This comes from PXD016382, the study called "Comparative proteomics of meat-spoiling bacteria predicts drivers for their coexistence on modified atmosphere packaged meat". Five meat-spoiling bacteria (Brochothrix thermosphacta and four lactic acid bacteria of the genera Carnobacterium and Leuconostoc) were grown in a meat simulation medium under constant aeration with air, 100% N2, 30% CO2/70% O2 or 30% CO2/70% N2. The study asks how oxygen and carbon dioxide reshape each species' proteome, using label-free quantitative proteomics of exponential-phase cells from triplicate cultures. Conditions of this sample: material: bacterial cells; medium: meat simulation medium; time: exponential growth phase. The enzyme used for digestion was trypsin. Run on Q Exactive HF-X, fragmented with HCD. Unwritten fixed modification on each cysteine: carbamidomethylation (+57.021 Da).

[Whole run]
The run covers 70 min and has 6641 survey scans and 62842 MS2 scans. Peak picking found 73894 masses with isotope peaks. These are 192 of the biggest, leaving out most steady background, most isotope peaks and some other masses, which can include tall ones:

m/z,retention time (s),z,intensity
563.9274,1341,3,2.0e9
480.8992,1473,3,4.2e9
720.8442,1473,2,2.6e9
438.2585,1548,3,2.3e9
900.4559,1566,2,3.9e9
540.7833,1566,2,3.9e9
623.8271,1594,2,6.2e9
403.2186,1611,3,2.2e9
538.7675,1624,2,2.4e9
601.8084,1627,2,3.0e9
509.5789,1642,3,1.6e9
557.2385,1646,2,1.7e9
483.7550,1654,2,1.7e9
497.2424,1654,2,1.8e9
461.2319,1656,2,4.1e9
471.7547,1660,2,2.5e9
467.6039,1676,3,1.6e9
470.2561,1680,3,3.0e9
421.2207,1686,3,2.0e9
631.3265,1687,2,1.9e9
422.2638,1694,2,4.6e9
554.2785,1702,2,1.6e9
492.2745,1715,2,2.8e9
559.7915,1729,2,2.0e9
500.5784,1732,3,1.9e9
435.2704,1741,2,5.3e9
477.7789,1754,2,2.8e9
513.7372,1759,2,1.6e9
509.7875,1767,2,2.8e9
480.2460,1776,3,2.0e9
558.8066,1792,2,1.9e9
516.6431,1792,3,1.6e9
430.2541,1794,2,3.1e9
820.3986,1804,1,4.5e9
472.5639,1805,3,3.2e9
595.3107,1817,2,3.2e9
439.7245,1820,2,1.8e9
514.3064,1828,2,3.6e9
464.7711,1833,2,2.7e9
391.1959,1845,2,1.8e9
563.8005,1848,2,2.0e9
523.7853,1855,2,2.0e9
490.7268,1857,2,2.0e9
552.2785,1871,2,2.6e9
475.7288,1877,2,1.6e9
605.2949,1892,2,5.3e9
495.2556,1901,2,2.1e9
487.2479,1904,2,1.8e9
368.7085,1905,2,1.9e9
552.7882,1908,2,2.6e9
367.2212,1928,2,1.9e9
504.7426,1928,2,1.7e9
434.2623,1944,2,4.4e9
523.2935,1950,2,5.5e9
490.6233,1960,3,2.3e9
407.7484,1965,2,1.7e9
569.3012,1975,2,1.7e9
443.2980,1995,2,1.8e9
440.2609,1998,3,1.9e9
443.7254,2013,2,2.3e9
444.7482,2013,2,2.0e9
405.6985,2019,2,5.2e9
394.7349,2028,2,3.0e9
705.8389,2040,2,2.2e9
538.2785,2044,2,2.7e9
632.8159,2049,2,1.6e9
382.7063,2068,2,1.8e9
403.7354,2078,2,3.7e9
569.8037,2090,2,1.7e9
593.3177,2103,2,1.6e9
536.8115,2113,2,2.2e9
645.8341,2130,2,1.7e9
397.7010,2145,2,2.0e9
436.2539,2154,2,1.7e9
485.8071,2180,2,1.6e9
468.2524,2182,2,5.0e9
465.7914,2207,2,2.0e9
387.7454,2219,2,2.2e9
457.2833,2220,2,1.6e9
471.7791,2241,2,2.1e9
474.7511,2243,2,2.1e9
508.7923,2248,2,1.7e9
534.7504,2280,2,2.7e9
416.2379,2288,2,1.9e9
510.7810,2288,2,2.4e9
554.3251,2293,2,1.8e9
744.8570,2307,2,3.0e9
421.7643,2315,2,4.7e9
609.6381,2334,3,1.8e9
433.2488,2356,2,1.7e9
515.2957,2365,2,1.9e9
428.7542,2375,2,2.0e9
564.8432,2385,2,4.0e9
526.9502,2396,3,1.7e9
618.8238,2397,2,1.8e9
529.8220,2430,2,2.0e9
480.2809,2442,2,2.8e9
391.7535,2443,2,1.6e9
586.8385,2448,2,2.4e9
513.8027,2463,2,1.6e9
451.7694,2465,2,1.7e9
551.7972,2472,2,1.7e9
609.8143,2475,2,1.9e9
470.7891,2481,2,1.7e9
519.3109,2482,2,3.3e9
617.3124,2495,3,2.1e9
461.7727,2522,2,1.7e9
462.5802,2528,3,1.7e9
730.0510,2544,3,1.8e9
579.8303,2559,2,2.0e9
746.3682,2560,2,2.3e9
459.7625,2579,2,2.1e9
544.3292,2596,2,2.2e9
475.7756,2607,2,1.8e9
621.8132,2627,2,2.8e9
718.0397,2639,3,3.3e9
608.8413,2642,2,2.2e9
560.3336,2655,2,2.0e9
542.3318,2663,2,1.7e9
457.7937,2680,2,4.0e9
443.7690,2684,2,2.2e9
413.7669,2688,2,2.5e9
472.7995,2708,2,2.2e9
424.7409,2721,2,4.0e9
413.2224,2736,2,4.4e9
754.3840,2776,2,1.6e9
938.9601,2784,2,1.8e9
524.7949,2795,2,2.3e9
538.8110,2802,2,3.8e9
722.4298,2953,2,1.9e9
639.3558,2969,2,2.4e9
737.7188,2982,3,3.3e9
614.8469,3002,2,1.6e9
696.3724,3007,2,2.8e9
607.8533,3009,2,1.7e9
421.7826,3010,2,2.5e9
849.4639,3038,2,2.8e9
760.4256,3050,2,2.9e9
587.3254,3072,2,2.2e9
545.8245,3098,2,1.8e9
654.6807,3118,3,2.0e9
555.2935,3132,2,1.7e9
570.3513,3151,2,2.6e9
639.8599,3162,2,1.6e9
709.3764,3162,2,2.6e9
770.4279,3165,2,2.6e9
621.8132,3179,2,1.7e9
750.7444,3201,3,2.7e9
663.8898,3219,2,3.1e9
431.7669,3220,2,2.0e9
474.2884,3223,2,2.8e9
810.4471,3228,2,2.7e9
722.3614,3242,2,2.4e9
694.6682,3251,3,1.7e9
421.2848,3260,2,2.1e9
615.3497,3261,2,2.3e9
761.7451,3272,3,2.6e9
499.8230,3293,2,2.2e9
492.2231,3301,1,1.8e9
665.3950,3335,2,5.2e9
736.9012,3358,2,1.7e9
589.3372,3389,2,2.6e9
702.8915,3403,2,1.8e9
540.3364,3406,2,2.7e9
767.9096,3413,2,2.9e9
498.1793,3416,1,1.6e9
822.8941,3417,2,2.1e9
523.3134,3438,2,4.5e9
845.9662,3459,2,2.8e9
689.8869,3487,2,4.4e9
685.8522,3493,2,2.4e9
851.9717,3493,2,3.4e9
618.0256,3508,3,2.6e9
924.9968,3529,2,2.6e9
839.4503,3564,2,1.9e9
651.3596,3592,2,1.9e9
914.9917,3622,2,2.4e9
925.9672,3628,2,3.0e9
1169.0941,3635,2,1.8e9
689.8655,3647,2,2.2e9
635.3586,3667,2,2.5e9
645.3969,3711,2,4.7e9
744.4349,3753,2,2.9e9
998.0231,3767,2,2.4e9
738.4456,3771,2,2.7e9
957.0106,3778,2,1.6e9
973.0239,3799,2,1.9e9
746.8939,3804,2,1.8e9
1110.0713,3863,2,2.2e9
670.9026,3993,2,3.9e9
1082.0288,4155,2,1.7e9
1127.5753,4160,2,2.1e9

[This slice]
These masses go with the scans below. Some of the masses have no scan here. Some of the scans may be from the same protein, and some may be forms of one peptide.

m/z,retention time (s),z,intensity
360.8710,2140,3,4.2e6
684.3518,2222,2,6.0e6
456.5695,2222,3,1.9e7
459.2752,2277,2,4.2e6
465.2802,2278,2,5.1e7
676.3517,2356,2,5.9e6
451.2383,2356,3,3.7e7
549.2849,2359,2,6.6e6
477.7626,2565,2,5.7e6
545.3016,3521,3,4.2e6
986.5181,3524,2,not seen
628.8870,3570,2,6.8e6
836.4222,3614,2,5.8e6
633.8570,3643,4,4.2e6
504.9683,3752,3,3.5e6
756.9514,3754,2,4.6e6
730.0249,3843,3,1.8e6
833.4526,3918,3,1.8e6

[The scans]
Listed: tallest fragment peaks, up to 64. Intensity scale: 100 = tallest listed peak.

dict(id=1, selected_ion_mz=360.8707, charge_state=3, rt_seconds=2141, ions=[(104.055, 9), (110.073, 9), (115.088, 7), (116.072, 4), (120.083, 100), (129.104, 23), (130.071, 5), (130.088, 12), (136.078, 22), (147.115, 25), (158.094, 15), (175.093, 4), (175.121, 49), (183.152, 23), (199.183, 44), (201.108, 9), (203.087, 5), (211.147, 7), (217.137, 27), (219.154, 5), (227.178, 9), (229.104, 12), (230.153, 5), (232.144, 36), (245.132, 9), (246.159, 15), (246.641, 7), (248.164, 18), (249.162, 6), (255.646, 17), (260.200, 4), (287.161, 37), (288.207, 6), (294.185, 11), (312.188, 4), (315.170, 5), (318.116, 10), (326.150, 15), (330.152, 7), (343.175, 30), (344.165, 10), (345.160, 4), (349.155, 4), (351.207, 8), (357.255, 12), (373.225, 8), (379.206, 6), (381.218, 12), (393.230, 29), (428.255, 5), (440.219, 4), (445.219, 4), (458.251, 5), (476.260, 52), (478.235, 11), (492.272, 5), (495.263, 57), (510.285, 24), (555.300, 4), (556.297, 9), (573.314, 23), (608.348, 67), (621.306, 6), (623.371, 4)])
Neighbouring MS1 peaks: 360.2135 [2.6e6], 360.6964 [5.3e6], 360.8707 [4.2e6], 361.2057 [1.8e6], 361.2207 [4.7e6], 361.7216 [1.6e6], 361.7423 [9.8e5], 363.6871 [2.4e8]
Hits: {"LKDAPYFAR": "99%"}
Source protein: RNA polymerase recycling motor HelD (helD, A0AAW9JSN7)
Annotation: 175.121 = y1, 246.159 = y2, 393.230 = y3, 556.297 = y4, 428.255 = b4, 158.094 = y1-17, 315.170 = internal KDA, 120.083 = imm. F, 136.078 = imm. Y

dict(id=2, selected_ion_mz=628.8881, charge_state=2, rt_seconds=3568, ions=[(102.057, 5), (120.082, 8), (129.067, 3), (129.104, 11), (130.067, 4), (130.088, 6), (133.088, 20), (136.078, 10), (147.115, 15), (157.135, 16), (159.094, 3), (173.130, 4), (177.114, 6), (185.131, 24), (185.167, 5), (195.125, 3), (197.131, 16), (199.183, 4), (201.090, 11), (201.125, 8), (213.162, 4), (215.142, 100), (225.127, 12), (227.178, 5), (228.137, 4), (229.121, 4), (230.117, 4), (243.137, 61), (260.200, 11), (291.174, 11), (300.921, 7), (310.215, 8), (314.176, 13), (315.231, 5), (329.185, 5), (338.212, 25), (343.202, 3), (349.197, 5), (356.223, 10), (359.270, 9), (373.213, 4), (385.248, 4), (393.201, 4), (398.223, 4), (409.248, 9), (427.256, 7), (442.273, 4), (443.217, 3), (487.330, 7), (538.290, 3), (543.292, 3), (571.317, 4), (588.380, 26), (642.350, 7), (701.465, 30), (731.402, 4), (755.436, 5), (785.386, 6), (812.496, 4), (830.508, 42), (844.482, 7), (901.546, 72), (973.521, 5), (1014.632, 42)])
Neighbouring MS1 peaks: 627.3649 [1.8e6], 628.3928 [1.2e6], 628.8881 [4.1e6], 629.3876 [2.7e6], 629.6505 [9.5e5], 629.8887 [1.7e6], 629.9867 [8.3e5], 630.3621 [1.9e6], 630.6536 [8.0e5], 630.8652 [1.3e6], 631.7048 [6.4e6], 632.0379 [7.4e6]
Hits: {"EIIAEITQVLK": "99%"}
Source protein: RNA polymerase recycling motor HelD (helD, A0AAW9JSN7)
Annotation: 147.115 = y1, 260.200 = y2, 359.270 = y3, 487.330 = y4, 588.380 = y5, 701.465 = y6, 830.508 = y7, 901.546 = y8, 1014.632 = y9, 243.137 = b2, 356.223 = b3, 427.256 = b4, 129.104 = y1-18, 130.088 = y1-17, 812.496 = y7-18, 442.273 = y8-18^2, 225.127 = b2-18, 338.212 = b3-18, 409.248 = b4-18, 538.290 = b5-18, 102.057 = a1, 215.142 = a2, 157.135 = internal IA-28, 185.131 = internal IA, 185.167 = internal VL-28, 199.183 = internal II-28, 201.090 = internal AE, 213.162 = internal VL, 227.178 = internal II, 228.137 = internal QV, 230.117 = internal TQ, 314.176 = internal IAE, 329.185 = internal TQV, 343.202 = internal ITQ

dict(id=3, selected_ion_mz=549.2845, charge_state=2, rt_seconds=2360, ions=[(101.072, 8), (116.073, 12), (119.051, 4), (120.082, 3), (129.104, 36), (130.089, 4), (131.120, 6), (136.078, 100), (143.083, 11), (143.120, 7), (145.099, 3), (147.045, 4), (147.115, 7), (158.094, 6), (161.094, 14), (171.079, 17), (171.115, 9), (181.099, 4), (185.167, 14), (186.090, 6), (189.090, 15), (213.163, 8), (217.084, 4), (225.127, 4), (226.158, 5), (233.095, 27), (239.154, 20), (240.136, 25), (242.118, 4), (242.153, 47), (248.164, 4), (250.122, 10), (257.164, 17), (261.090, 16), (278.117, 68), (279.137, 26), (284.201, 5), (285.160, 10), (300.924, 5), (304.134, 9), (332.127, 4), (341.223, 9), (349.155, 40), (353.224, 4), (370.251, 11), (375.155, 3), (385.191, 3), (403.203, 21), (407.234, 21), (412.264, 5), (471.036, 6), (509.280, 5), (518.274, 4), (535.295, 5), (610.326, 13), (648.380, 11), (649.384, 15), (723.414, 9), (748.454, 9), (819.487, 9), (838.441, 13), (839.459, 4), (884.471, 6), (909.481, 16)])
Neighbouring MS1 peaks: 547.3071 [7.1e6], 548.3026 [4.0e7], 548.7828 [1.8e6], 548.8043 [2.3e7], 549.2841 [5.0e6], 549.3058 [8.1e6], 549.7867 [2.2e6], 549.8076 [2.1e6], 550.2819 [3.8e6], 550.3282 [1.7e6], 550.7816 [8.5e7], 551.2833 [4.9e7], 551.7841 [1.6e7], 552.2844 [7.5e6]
Hits: {"STADITNFTK": "90%"}
Source protein: RNA polymerase recycling motor HelD (helD, A0AAW9JSN7)
Annotation: 147.115 = y1, 248.164 = y2, 509.280 = y4, 610.326 = y5, 723.414 = y6, 838.441 = y7, 909.481 = y8, 189.090 = b2, 375.155 = b4, 129.104 = y1-18, 130.089 = y1-17, 171.079 = b2-18, 242.118 = b3-18, 161.094 = a2, 120.082 = imm. F

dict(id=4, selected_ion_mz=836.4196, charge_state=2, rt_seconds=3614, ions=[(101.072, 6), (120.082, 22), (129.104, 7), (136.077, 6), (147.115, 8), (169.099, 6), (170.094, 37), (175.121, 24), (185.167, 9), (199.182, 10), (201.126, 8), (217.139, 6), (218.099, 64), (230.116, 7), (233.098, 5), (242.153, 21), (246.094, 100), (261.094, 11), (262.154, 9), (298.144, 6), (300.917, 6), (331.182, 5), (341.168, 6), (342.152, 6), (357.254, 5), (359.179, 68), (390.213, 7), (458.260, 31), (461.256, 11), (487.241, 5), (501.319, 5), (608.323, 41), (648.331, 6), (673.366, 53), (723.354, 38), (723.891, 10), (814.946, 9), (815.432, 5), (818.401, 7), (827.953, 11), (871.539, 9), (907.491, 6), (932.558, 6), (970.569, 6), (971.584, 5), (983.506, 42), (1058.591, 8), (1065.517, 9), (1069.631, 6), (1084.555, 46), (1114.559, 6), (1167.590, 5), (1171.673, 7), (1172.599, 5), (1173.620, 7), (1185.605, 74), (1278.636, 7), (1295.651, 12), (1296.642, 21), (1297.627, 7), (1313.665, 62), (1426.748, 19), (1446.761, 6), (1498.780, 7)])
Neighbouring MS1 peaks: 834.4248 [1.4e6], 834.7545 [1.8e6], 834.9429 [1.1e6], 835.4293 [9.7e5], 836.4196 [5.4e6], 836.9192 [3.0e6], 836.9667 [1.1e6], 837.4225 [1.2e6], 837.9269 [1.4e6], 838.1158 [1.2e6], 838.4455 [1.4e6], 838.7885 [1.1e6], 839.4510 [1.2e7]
Hits: {"NMIQTTFLDFAQSR": "99%"}
Source protein: RNA polymerase recycling motor HelD (helD, A0AAW9JSN7)
Annotation: 175.121 = y1, 262.154 = y2, 390.213 = y3, 461.256 = y4, 608.323 = y5, 723.354 = y6, 983.506 = y8, 1084.555 = y9, 1185.605 = y10, 1313.665 = y11, 1426.748 = y12, 246.094 = b2, 359.179 = b3, 487.241 = b4, 1167.590 = y10-18, 1295.651 = y11-18, 1296.642 = y11-17, 648.331 = y11-18^2, 341.168 = b3-18, 342.152 = b3-17, 818.401 = b7-18, 218.099 = a2, 331.182 = a3, 230.116 = internal QT, 242.153 = internal IQ, 101.072 = imm. Q, 120.082 = imm. F

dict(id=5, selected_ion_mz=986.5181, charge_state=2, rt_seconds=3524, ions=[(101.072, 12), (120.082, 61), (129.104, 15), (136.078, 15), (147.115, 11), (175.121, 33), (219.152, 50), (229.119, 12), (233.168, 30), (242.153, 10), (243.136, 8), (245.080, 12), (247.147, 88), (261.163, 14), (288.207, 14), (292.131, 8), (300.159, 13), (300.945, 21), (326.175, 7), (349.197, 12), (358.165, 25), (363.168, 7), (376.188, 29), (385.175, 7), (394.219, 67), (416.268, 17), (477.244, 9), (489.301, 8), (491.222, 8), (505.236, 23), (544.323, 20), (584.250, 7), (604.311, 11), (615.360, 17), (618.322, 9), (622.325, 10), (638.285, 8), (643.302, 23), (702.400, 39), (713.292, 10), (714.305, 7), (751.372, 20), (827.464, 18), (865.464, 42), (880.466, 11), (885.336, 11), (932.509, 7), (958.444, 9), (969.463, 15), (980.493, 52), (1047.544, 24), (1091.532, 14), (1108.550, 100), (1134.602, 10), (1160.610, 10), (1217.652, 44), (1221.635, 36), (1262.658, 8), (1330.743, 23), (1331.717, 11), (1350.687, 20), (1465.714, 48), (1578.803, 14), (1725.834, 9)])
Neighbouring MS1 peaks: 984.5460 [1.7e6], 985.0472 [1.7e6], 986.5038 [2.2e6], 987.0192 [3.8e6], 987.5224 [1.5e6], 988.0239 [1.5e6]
Hits: {"FVFIDEIQDYSAQQIR": "90%"}
Source protein: RNA polymerase recycling motor HelD (helD, A0AAW9JSN7)
Annotation: 175.121 = y1, 288.207 = y2, 416.268 = y3, 544.323 = y4, 615.360 = y5, 702.400 = y6, 865.464 = y7, 980.493 = y8, 1108.550 = y9, 1221.635 = y10, 1350.687 = y11, 1465.714 = y12, 1578.803 = y13, 247.147 = b2, 394.219 = b3, 622.325 = b5, 751.372 = b6, 1091.532 = y9-17, 604.311 = b5-18, 219.152 = a2, 229.119 = internal ID, 233.168 = internal FI-28, 242.153 = internal IQ, 243.136 = internal EI, 245.080 = internal DE, 261.163 = internal FI, 358.165 = internal IDE, 505.236 = internal FIDE, 101.072 = imm. Q, 120.082 = imm. F, 136.078 = imm. Y

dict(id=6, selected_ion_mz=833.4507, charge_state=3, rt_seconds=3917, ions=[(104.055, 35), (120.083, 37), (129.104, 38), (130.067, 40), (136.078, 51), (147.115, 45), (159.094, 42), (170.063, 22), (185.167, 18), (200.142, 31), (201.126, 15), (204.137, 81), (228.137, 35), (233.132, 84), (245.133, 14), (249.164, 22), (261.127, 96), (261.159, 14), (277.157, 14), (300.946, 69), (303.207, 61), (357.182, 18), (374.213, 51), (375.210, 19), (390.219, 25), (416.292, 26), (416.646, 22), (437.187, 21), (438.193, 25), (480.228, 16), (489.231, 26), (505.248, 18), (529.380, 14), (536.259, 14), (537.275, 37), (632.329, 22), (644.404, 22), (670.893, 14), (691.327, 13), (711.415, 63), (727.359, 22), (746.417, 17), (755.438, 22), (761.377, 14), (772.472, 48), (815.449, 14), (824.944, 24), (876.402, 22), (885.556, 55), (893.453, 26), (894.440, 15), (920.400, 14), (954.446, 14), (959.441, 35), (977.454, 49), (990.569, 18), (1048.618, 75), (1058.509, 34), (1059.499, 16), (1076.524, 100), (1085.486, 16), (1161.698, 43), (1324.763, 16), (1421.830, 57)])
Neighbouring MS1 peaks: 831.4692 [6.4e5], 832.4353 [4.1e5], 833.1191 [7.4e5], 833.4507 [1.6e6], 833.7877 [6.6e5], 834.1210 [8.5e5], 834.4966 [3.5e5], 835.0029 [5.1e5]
Hits: {"KQIMMEDTVPYLYLQDLIVGK with an M+1 precursor": "99%"}
Source protein: RNA polymerase recycling motor HelD (helD, A0AAW9JSN7)
Annotation: 147.115 = y1, 204.137 = y2, 303.207 = y3, 416.292 = y4, 529.380 = y5, 644.404 = y6, 772.472 = y7, 885.556 = y8, 1048.618 = y9, 1161.698 = y10, 1324.763 = y11, 1421.830 = y12, 711.415 = y12^2, 632.329 = b5, 761.377 = b6, 876.402 = b7, 977.454 = b8, 489.231 = b8^2, 1076.524 = b9, 129.104 = y1-18, 755.438 = y7-17, 959.441 = b8-18, 480.228 = b8-18^2, 1058.509 = b9-18, 1059.499 = b9-17, 201.126 = internal TV, 233.132 = internal PY-28, 245.133 = internal IM, 249.164 = internal YL-28, 261.127 = internal PY, 277.157 = internal YL, 357.182 = internal LQD, 374.213 = internal PYL, 537.275 = internal PYLY, 104.055 = imm. M, 136.078 = imm. Y

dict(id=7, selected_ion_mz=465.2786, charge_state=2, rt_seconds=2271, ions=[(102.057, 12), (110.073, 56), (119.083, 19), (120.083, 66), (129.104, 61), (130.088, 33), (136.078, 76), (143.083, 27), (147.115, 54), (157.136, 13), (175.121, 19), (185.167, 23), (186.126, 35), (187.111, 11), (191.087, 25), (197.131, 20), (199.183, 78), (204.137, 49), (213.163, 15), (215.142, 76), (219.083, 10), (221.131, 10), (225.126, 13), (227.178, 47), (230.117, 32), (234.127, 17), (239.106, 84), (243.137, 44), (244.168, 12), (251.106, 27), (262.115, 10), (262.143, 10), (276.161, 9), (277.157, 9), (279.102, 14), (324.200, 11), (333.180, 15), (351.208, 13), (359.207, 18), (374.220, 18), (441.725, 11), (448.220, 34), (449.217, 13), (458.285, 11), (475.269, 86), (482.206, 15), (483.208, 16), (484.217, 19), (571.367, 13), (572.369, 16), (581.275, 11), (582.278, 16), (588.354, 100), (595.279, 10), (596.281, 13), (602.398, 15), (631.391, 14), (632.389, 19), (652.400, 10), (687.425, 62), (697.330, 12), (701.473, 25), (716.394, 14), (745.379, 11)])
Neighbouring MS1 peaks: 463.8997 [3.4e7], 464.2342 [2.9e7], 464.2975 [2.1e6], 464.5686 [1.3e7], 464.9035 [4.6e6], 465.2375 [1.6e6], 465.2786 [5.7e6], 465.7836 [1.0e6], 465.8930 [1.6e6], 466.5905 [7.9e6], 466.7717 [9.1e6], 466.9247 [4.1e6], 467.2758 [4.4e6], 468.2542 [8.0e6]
Hits: {"ELVIGDRK": "45%", "ELVLTQAR": "25%"}
Different peptides fit this precursor.
Annotation (best match): 147.115 = y1, 475.269 = y4, 588.354 = y5, 687.425 = y6, 243.137 = b2, 129.104 = y1-18, 130.088 = y1-17, 225.126 = b2-18, 324.200 = b3-18, 102.057 = a1, 215.142 = a2
Probably co-isolated: SQHEVLTFDADK/3 at m/z 463.90, with 262.143 = y2, 333.180 = y3, 482.206 = b4, 581.275 = b5, 595.279 = y5

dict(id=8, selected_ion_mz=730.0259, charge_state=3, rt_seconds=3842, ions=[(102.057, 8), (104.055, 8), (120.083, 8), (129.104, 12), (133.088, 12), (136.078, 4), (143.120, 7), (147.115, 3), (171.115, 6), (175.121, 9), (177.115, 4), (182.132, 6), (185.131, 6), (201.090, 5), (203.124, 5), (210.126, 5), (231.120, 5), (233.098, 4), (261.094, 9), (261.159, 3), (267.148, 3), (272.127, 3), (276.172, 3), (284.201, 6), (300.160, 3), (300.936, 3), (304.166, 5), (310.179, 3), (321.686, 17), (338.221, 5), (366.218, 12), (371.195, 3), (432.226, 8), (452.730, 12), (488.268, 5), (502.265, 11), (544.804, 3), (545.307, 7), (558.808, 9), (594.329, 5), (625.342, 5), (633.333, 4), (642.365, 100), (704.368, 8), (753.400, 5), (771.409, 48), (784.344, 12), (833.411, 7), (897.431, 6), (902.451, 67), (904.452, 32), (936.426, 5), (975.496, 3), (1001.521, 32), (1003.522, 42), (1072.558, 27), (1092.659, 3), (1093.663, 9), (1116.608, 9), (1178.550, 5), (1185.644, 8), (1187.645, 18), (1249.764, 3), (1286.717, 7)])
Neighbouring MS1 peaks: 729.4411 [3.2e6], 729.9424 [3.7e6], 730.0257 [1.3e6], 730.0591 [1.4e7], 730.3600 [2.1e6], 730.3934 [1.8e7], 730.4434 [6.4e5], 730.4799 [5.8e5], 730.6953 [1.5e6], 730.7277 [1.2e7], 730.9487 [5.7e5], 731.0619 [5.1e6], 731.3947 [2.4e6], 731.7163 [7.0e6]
Hits: {"KDWVEDYLELLSEEEYK": "90%"}
Source protein: RNA polymerase recycling motor HelD (helD, A0AAW9JSN7)
Annotation: 147.115 = y1, 310.179 = y2, 784.344 = y6, 897.431 = y7, 936.426 = b7, 1178.550 = b9, 129.104 = y1-18, 102.057 = imm. E, 136.078 = imm. Y
Probably co-isolated: FKEDLAEAVIAVMEPIQER/3 at m/z 730.06, with 175.121 = y1, 276.172 = b2, 304.166 = y2, 432.226 = y3, 545.307 = y4, 633.333 = b5, 642.365 = y5, 704.368 = b6, 771.409 = y6, 833.411 = b7, 902.451 = y7, 904.452 = b8, 1001.521 = y8, 1003.522 = b9, 1072.558 = y9, 1116.608 = b10, 1185.644 = y10, 1187.645 = b11, 1286.717 = b12

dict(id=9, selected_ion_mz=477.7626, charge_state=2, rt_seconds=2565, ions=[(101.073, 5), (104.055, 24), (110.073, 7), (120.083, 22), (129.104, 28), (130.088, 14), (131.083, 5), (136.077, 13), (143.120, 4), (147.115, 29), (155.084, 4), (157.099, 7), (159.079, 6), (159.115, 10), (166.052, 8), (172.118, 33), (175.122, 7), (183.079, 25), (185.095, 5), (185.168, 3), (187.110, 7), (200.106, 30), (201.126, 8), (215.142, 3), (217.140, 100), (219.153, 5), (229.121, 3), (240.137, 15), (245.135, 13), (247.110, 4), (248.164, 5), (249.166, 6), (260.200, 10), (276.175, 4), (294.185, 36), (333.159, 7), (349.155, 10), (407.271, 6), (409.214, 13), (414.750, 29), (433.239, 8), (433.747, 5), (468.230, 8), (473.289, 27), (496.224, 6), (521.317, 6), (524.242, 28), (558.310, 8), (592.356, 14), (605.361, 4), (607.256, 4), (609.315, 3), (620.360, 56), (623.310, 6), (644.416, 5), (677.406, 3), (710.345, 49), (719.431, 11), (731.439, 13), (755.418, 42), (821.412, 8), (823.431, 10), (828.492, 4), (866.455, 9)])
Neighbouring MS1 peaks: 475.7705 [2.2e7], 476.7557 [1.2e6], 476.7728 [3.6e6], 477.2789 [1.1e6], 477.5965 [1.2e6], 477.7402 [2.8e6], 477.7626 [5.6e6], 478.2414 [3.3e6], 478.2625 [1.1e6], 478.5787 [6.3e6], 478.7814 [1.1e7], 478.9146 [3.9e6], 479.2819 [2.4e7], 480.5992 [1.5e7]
Hits: {"AQYANFLK": "99%"}
Source protein: RNA polymerase recycling motor HelD (helD, A0AAW9JSN7)
Annotation: 147.115 = y1, 260.200 = y2, 407.271 = y3, 521.317 = y4, 592.356 = y5, 755.418 = y6, 200.106 = b2, 129.104 = y1-18, 130.088 = y1-17, 866.455 = y7-17, 183.079 = b2-17, 333.159 = internal ANF, 349.155 = internal YAN, 496.224 = internal YANF, 101.073 = imm. Q, 120.083 = imm. F, 136.077 = imm. Y

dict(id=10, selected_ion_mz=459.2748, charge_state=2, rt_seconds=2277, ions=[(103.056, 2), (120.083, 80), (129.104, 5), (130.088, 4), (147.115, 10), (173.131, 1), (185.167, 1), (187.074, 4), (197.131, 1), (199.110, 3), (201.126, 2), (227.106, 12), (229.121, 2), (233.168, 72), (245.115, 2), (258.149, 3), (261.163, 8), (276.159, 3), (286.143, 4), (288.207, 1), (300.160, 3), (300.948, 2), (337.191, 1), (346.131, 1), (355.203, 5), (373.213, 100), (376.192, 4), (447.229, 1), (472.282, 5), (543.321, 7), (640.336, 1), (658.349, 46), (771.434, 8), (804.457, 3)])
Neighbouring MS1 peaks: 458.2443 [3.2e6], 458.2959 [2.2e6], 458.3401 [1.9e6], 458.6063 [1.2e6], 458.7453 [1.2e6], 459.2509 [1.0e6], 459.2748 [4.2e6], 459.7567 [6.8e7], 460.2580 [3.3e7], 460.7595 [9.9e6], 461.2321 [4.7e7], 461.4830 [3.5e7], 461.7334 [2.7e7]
Hits: {"ISQIDLTK": "60%"}
Source protein: RNA polymerase recycling motor HelD (helD, A0AAW9JSN7), if the peptide is right
Annotation: 147.115 = y1, 804.457 = y7, 201.126 = b2, 771.434 = b7, 130.088 = y1-17, 173.131 = a2

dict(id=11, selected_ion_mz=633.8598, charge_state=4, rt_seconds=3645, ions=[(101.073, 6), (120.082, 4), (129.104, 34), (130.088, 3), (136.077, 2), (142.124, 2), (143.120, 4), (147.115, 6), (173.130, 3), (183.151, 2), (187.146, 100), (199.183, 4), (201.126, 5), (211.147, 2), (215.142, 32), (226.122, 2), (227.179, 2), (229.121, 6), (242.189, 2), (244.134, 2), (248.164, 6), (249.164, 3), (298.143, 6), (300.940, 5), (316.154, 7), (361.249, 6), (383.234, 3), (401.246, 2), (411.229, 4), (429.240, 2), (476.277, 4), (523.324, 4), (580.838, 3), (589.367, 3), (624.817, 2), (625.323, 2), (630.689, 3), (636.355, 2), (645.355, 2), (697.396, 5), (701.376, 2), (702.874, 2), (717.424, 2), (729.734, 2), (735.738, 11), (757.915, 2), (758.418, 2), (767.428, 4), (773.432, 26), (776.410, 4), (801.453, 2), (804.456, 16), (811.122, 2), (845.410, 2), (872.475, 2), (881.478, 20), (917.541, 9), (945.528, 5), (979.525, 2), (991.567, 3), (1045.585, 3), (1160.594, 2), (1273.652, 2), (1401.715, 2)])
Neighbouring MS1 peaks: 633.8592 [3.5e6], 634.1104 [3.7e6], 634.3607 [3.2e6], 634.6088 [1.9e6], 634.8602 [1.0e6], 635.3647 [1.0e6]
Hits: {"TLLDSIKPLFDEDKISQIDLTK": "99%"}
Source protein: RNA polymerase recycling motor HelD (helD, A0AAW9JSN7)
Annotation: 147.115 = y1, 248.164 = y2, 361.249 = y3, 476.277 = y4, 589.367 = y5, 717.424 = y6, 804.456 = y7, 917.541 = y8, 523.324 = y9^2, 580.838 = y10^2, 645.355 = y11^2, 702.874 = y12^2, 776.410 = y13^2, 881.478 = y15^2, 945.528 = y16^2, 630.689 = y16^3, 1045.585 = y18^2, 697.396 = y18^3, 735.738 = y19^3, 773.432 = y20^3, 811.122 = y21^3, 215.142 = b2, 129.104 = y1-18, 130.088 = y1-17, 636.355 = y11-18^2, 872.475 = y15-18^2, 187.146 = a2, 173.130 = internal SI-28, 183.151 = internal PL-28, 199.183 = internal LL-28, 201.126 = internal SI, 211.147 = internal PL, 227.179 = internal LL, 229.121 = internal LD, 242.189 = internal IK, 244.134 = internal DK, 298.143 = internal LDS-18, 316.154 = internal LDS, 429.240 = internal LLDS, 101.073 = imm. Q, 120.082 = imm. F

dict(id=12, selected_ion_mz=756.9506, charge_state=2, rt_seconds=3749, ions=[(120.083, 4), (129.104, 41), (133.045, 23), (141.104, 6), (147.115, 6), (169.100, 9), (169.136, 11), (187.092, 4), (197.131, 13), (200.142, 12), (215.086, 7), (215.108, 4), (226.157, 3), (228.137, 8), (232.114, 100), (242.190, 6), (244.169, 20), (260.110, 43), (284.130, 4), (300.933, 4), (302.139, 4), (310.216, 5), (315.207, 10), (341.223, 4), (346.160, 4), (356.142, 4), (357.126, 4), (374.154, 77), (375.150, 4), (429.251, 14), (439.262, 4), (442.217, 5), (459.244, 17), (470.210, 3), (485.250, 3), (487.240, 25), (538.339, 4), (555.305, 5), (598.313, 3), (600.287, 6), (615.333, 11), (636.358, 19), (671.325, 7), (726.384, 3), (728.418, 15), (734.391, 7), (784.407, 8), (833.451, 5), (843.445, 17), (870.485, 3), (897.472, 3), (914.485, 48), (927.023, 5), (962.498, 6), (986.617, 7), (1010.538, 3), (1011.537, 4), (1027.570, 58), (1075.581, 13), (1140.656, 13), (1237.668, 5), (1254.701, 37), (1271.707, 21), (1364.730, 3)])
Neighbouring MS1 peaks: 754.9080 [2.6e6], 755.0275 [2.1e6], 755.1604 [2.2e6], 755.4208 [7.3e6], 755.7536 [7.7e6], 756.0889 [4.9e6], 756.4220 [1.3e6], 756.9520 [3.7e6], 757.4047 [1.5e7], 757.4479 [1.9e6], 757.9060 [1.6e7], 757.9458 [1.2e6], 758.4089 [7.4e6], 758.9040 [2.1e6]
Hits: {"KIPVLEVVMDELK": "90%"}
Source protein: Alpha/beta fold hydrolase (RAK27_14910, A0AAW9KA30)
Annotation: 147.115 = y1, 734.391 = y6, 833.451 = y7, 962.498 = y8, 1075.581 = y9, 1271.707 = y11, 636.358 = y11^2, 242.190 = b2, 129.104 = y1-18, 487.240 = y4-17
Probably co-isolated: CVNILADLWNAPK/2 at m/z 757.41, with 244.169 = y2, 260.110 = b2, 315.207 = y3, 374.154 = b3, 429.251 = y4, 615.333 = y5, 728.418 = y6, 843.445 = y7, 914.485 = y8, 1027.570 = y9, 1140.656 = y10, 1254.701 = y11

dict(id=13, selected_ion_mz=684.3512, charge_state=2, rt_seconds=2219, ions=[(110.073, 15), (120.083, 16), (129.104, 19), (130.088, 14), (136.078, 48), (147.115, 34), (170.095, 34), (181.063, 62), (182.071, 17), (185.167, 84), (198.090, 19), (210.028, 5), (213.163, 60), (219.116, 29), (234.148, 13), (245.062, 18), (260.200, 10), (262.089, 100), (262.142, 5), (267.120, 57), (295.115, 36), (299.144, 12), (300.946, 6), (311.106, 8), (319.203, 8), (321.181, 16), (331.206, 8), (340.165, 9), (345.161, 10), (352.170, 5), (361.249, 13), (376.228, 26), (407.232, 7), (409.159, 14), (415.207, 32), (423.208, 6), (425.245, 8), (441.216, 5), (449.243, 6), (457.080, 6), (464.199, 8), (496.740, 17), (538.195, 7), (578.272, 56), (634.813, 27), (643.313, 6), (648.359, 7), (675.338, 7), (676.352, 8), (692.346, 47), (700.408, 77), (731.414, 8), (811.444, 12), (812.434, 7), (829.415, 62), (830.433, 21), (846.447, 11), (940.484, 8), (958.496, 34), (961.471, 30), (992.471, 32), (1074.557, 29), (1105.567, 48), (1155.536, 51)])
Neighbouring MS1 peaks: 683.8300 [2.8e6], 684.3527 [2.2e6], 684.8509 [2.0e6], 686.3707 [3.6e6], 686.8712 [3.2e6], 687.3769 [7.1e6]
Hits: {"VIYYHGWQSSK": "99%"}
Source protein: Alpha/beta fold hydrolase (RAK27_14910, A0AAW9KA30)
Annotation: 147.115 = y1, 234.148 = y2, 321.181 = y3, 449.243 = y4, 692.346 = y6, 415.207 = y7^2, 992.471 = y8, 496.740 = y8^2, 1155.536 = y9, 578.272 = y9^2, 634.813 = y10^2, 213.163 = b2, 376.228 = b3, 676.352 = b5, 129.104 = y1-18, 130.088 = y1-17, 185.167 = a2, 648.359 = a5, 675.338 = p-18^2, 464.199 = internal YYH, 110.073 = imm. H, 136.078 = imm. Y

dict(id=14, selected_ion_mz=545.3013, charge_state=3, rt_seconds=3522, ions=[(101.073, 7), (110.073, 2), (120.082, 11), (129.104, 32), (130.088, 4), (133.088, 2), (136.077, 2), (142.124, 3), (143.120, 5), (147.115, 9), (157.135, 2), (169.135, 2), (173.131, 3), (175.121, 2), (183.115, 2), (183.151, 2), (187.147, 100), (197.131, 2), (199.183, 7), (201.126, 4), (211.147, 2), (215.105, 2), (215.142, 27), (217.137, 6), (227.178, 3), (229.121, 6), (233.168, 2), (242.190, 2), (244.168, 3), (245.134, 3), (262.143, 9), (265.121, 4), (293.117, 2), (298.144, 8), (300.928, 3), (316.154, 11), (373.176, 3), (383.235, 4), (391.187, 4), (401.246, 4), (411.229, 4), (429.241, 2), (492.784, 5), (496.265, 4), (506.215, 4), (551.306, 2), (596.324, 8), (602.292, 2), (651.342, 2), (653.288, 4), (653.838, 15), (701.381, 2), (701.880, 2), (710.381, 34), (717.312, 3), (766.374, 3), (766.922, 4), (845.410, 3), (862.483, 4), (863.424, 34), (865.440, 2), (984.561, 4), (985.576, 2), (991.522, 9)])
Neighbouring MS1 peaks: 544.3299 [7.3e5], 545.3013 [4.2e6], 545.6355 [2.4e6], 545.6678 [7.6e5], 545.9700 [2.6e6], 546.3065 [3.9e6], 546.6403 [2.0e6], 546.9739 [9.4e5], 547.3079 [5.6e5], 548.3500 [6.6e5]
Against scan 11, this peptide measures about 898.53 Da lighter. Recurring here: scan 11's b2 and y1. Moved by the same mass, divided by the ion's charge: that scan's y16^2 to 496.265 (y8^2 here), y18^2 to 596.324 (y10^2 here).
Hits: {"TLLDSIKPLFDEDK": "99%"}
Source protein: RNA polymerase recycling motor HelD (helD, A0AAW9JSN7)
Annotation: 147.115 = y1, 262.143 = y2, 391.187 = y3, 506.215 = y4, 653.288 = y5, 766.374 = y6, 863.424 = y7, 991.522 = y8, 496.265 = y8^2, 596.324 = y10^2, 653.838 = y11^2, 710.381 = y12^2, 766.922 = y13^2, 215.142 = b2, 129.104 = y1-18, 130.088 = y1-17, 373.176 = y3-18, 845.410 = y7-18, 701.381 = y12-18^2, 197.131 = b2-18, 187.147 = a2, 173.131 = internal SI-28, 183.115 = internal SI-18, 183.151 = internal PL-28, 199.183 = internal LL-28, 201.126 = internal SI, 211.147 = internal PL, 227.178 = internal LL, 229.121 = internal LD, 242.190 = internal IK, 298.144 = internal LDS-18, 316.154 = internal LDS, 429.241 = internal LLDS, 602.292 = internal PLFDE, 120.082 = imm. F, 701.880 = y12-18^2 iso1

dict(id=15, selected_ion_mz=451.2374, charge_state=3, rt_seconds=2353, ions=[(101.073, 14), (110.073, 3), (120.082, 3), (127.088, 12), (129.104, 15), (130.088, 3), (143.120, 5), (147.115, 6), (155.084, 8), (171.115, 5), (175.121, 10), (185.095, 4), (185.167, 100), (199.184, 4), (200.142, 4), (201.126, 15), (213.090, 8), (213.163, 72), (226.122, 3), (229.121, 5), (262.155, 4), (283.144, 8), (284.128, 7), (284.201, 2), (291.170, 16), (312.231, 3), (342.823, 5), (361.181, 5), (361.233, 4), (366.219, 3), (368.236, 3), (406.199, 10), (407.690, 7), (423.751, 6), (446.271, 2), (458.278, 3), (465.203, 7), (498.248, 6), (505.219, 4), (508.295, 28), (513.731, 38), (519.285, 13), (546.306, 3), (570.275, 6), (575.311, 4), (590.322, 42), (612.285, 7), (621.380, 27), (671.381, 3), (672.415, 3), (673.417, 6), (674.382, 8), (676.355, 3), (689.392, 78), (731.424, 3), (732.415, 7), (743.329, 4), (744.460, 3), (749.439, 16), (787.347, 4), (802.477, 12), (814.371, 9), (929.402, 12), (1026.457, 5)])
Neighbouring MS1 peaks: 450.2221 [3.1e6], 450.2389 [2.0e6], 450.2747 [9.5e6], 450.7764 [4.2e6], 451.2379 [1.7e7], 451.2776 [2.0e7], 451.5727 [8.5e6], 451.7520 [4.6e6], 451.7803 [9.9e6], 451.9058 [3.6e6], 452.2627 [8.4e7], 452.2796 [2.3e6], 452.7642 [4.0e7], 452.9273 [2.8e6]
Hits: {"VLLPDAMNHGER": "95%"}
Source protein: Alpha/beta fold hydrolase (RAK27_14910, A0AAW9KA30)
Annotation: 175.121 = y1, 498.248 = y4, 743.329 = y6, 814.371 = y7, 407.690 = y7^2, 929.402 = y8, 465.203 = y8^2, 1026.457 = y9, 513.731 = y9^2, 342.823 = y9^3, 570.275 = y10^2, 213.163 = b2, 505.219 = y9-17^2, 185.167 = a2, 676.355 = p^2, 284.128 = internal PDA, 110.073 = imm. H
Probably co-isolated: VLVAIDGSK/2 at m/z 451.28, with 147.115 = y1, 291.170 = y3, 312.231 = b3, 406.199 = y4, 519.285 = y5, 590.322 = y6, 689.392 = y7, 802.477 = y8

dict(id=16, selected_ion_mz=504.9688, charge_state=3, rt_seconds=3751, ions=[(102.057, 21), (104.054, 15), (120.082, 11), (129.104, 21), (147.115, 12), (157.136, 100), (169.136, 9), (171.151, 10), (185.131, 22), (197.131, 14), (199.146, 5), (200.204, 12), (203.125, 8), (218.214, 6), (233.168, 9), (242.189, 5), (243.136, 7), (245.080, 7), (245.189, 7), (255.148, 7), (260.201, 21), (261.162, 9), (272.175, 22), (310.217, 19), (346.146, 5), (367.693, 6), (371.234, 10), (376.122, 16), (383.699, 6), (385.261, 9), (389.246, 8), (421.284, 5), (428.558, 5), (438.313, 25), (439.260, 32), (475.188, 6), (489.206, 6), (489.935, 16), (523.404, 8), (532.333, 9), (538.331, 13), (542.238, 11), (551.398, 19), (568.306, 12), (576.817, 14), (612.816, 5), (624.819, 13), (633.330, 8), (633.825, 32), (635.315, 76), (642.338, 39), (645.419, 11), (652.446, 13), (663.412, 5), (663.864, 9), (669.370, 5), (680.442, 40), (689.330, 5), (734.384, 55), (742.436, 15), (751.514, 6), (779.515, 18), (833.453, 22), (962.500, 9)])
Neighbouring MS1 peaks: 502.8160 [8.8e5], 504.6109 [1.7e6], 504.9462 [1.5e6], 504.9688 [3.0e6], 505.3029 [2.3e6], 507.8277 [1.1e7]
The same neutral mass as scan 12, at another charge and at about the same time. The peaks in common include scan 12's b2, y1, y6, y7 and y8.
Hits: {"KIPVLEVVMDELK": "99%"}
Source protein: Alpha/beta fold hydrolase (RAK27_14910, A0AAW9KA30)
Annotation: 147.115 = y1, 260.201 = y2, 389.246 = y3, 635.315 = y5, 734.384 = y6, 367.693 = y6^2, 833.453 = y7, 962.500 = y8, 242.189 = b2, 438.313 = b4, 551.398 = b5, 680.442 = b6, 779.515 = b7, 129.104 = y1-18, 371.234 = y3-18, 421.284 = b4-17, 663.412 = b6-17, 523.404 = a5, 652.446 = a6, 751.514 = a7, 310.217 = internal IPV, 346.146 = internal VMD, 376.122 = internal MDE, 439.260 = internal PVLE, 475.188 = internal VMDE, 489.206 = internal MDEL, 538.331 = internal PVLEV, 102.057 = imm. E, 104.054 = imm. M

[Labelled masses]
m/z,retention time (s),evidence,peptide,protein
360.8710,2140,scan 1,LKDAPYFAR,helD
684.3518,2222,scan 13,VIYYHGWQSSK,Alpha/beta fold hydrolase (A0AAW9KA30)
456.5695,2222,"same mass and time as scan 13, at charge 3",VIYYHGWQSSK,Alpha/beta fold hydrolase (A0AAW9KA30)
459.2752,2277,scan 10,ISQIDLTK (uncertain),"helD, if the peptide is right"
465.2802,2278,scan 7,ELVIGDRK (only a guess),-
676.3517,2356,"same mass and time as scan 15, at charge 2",VLLPDAMNHGER,Alpha/beta fold hydrolase (A0AAW9KA30)
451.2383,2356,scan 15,VLLPDAMNHGER,Alpha/beta fold hydrolase (A0AAW9KA30)
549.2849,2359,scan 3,STADITNFTK,helD
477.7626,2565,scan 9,AQYANFLK,helD
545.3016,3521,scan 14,TLLDSIKPLFDEDK,helD
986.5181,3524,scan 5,FVFIDEIQDYSAQQIR,helD
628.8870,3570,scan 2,EIIAEITQVLK,helD
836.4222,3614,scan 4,NMIQTTFLDFAQSR,helD
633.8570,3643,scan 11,TLLDSIKPLFDEDKISQIDLTK,helD
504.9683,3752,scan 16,KIPVLEVVMDELK,Alpha/beta fold hydrolase (A0AAW9KA30)
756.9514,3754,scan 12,KIPVLEVVMDELK,Alpha/beta fold hydrolase (A0AAW9KA30)
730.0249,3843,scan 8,KDWVEDYLELLSEEEYK,helD
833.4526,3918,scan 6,KQIMMEDTVPYLYLQDLIVGK with an M+1 precursor,helD

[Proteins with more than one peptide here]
- Scans 1, 2, 3, 4, 5, 6, 8, 9, 11 and 14: 10 peptides of RNA polymerase recycling motor HelD (helD, A0AAW9JSN7). These scans cover residues 95-103, 285-298, 403-419, 463-470, 502-522, 530-545, 575-596, 600-609 and 638-648 of its 763 residues. Scan 10 may belong here too.
- Scans 12, 13, 15 and 16: 3 peptides of Alpha/beta fold hydrolase (RAK27_14910, A0AAW9KA30). These scans cover residues 12-24, 31-41 and 58-69 of its 256 residues.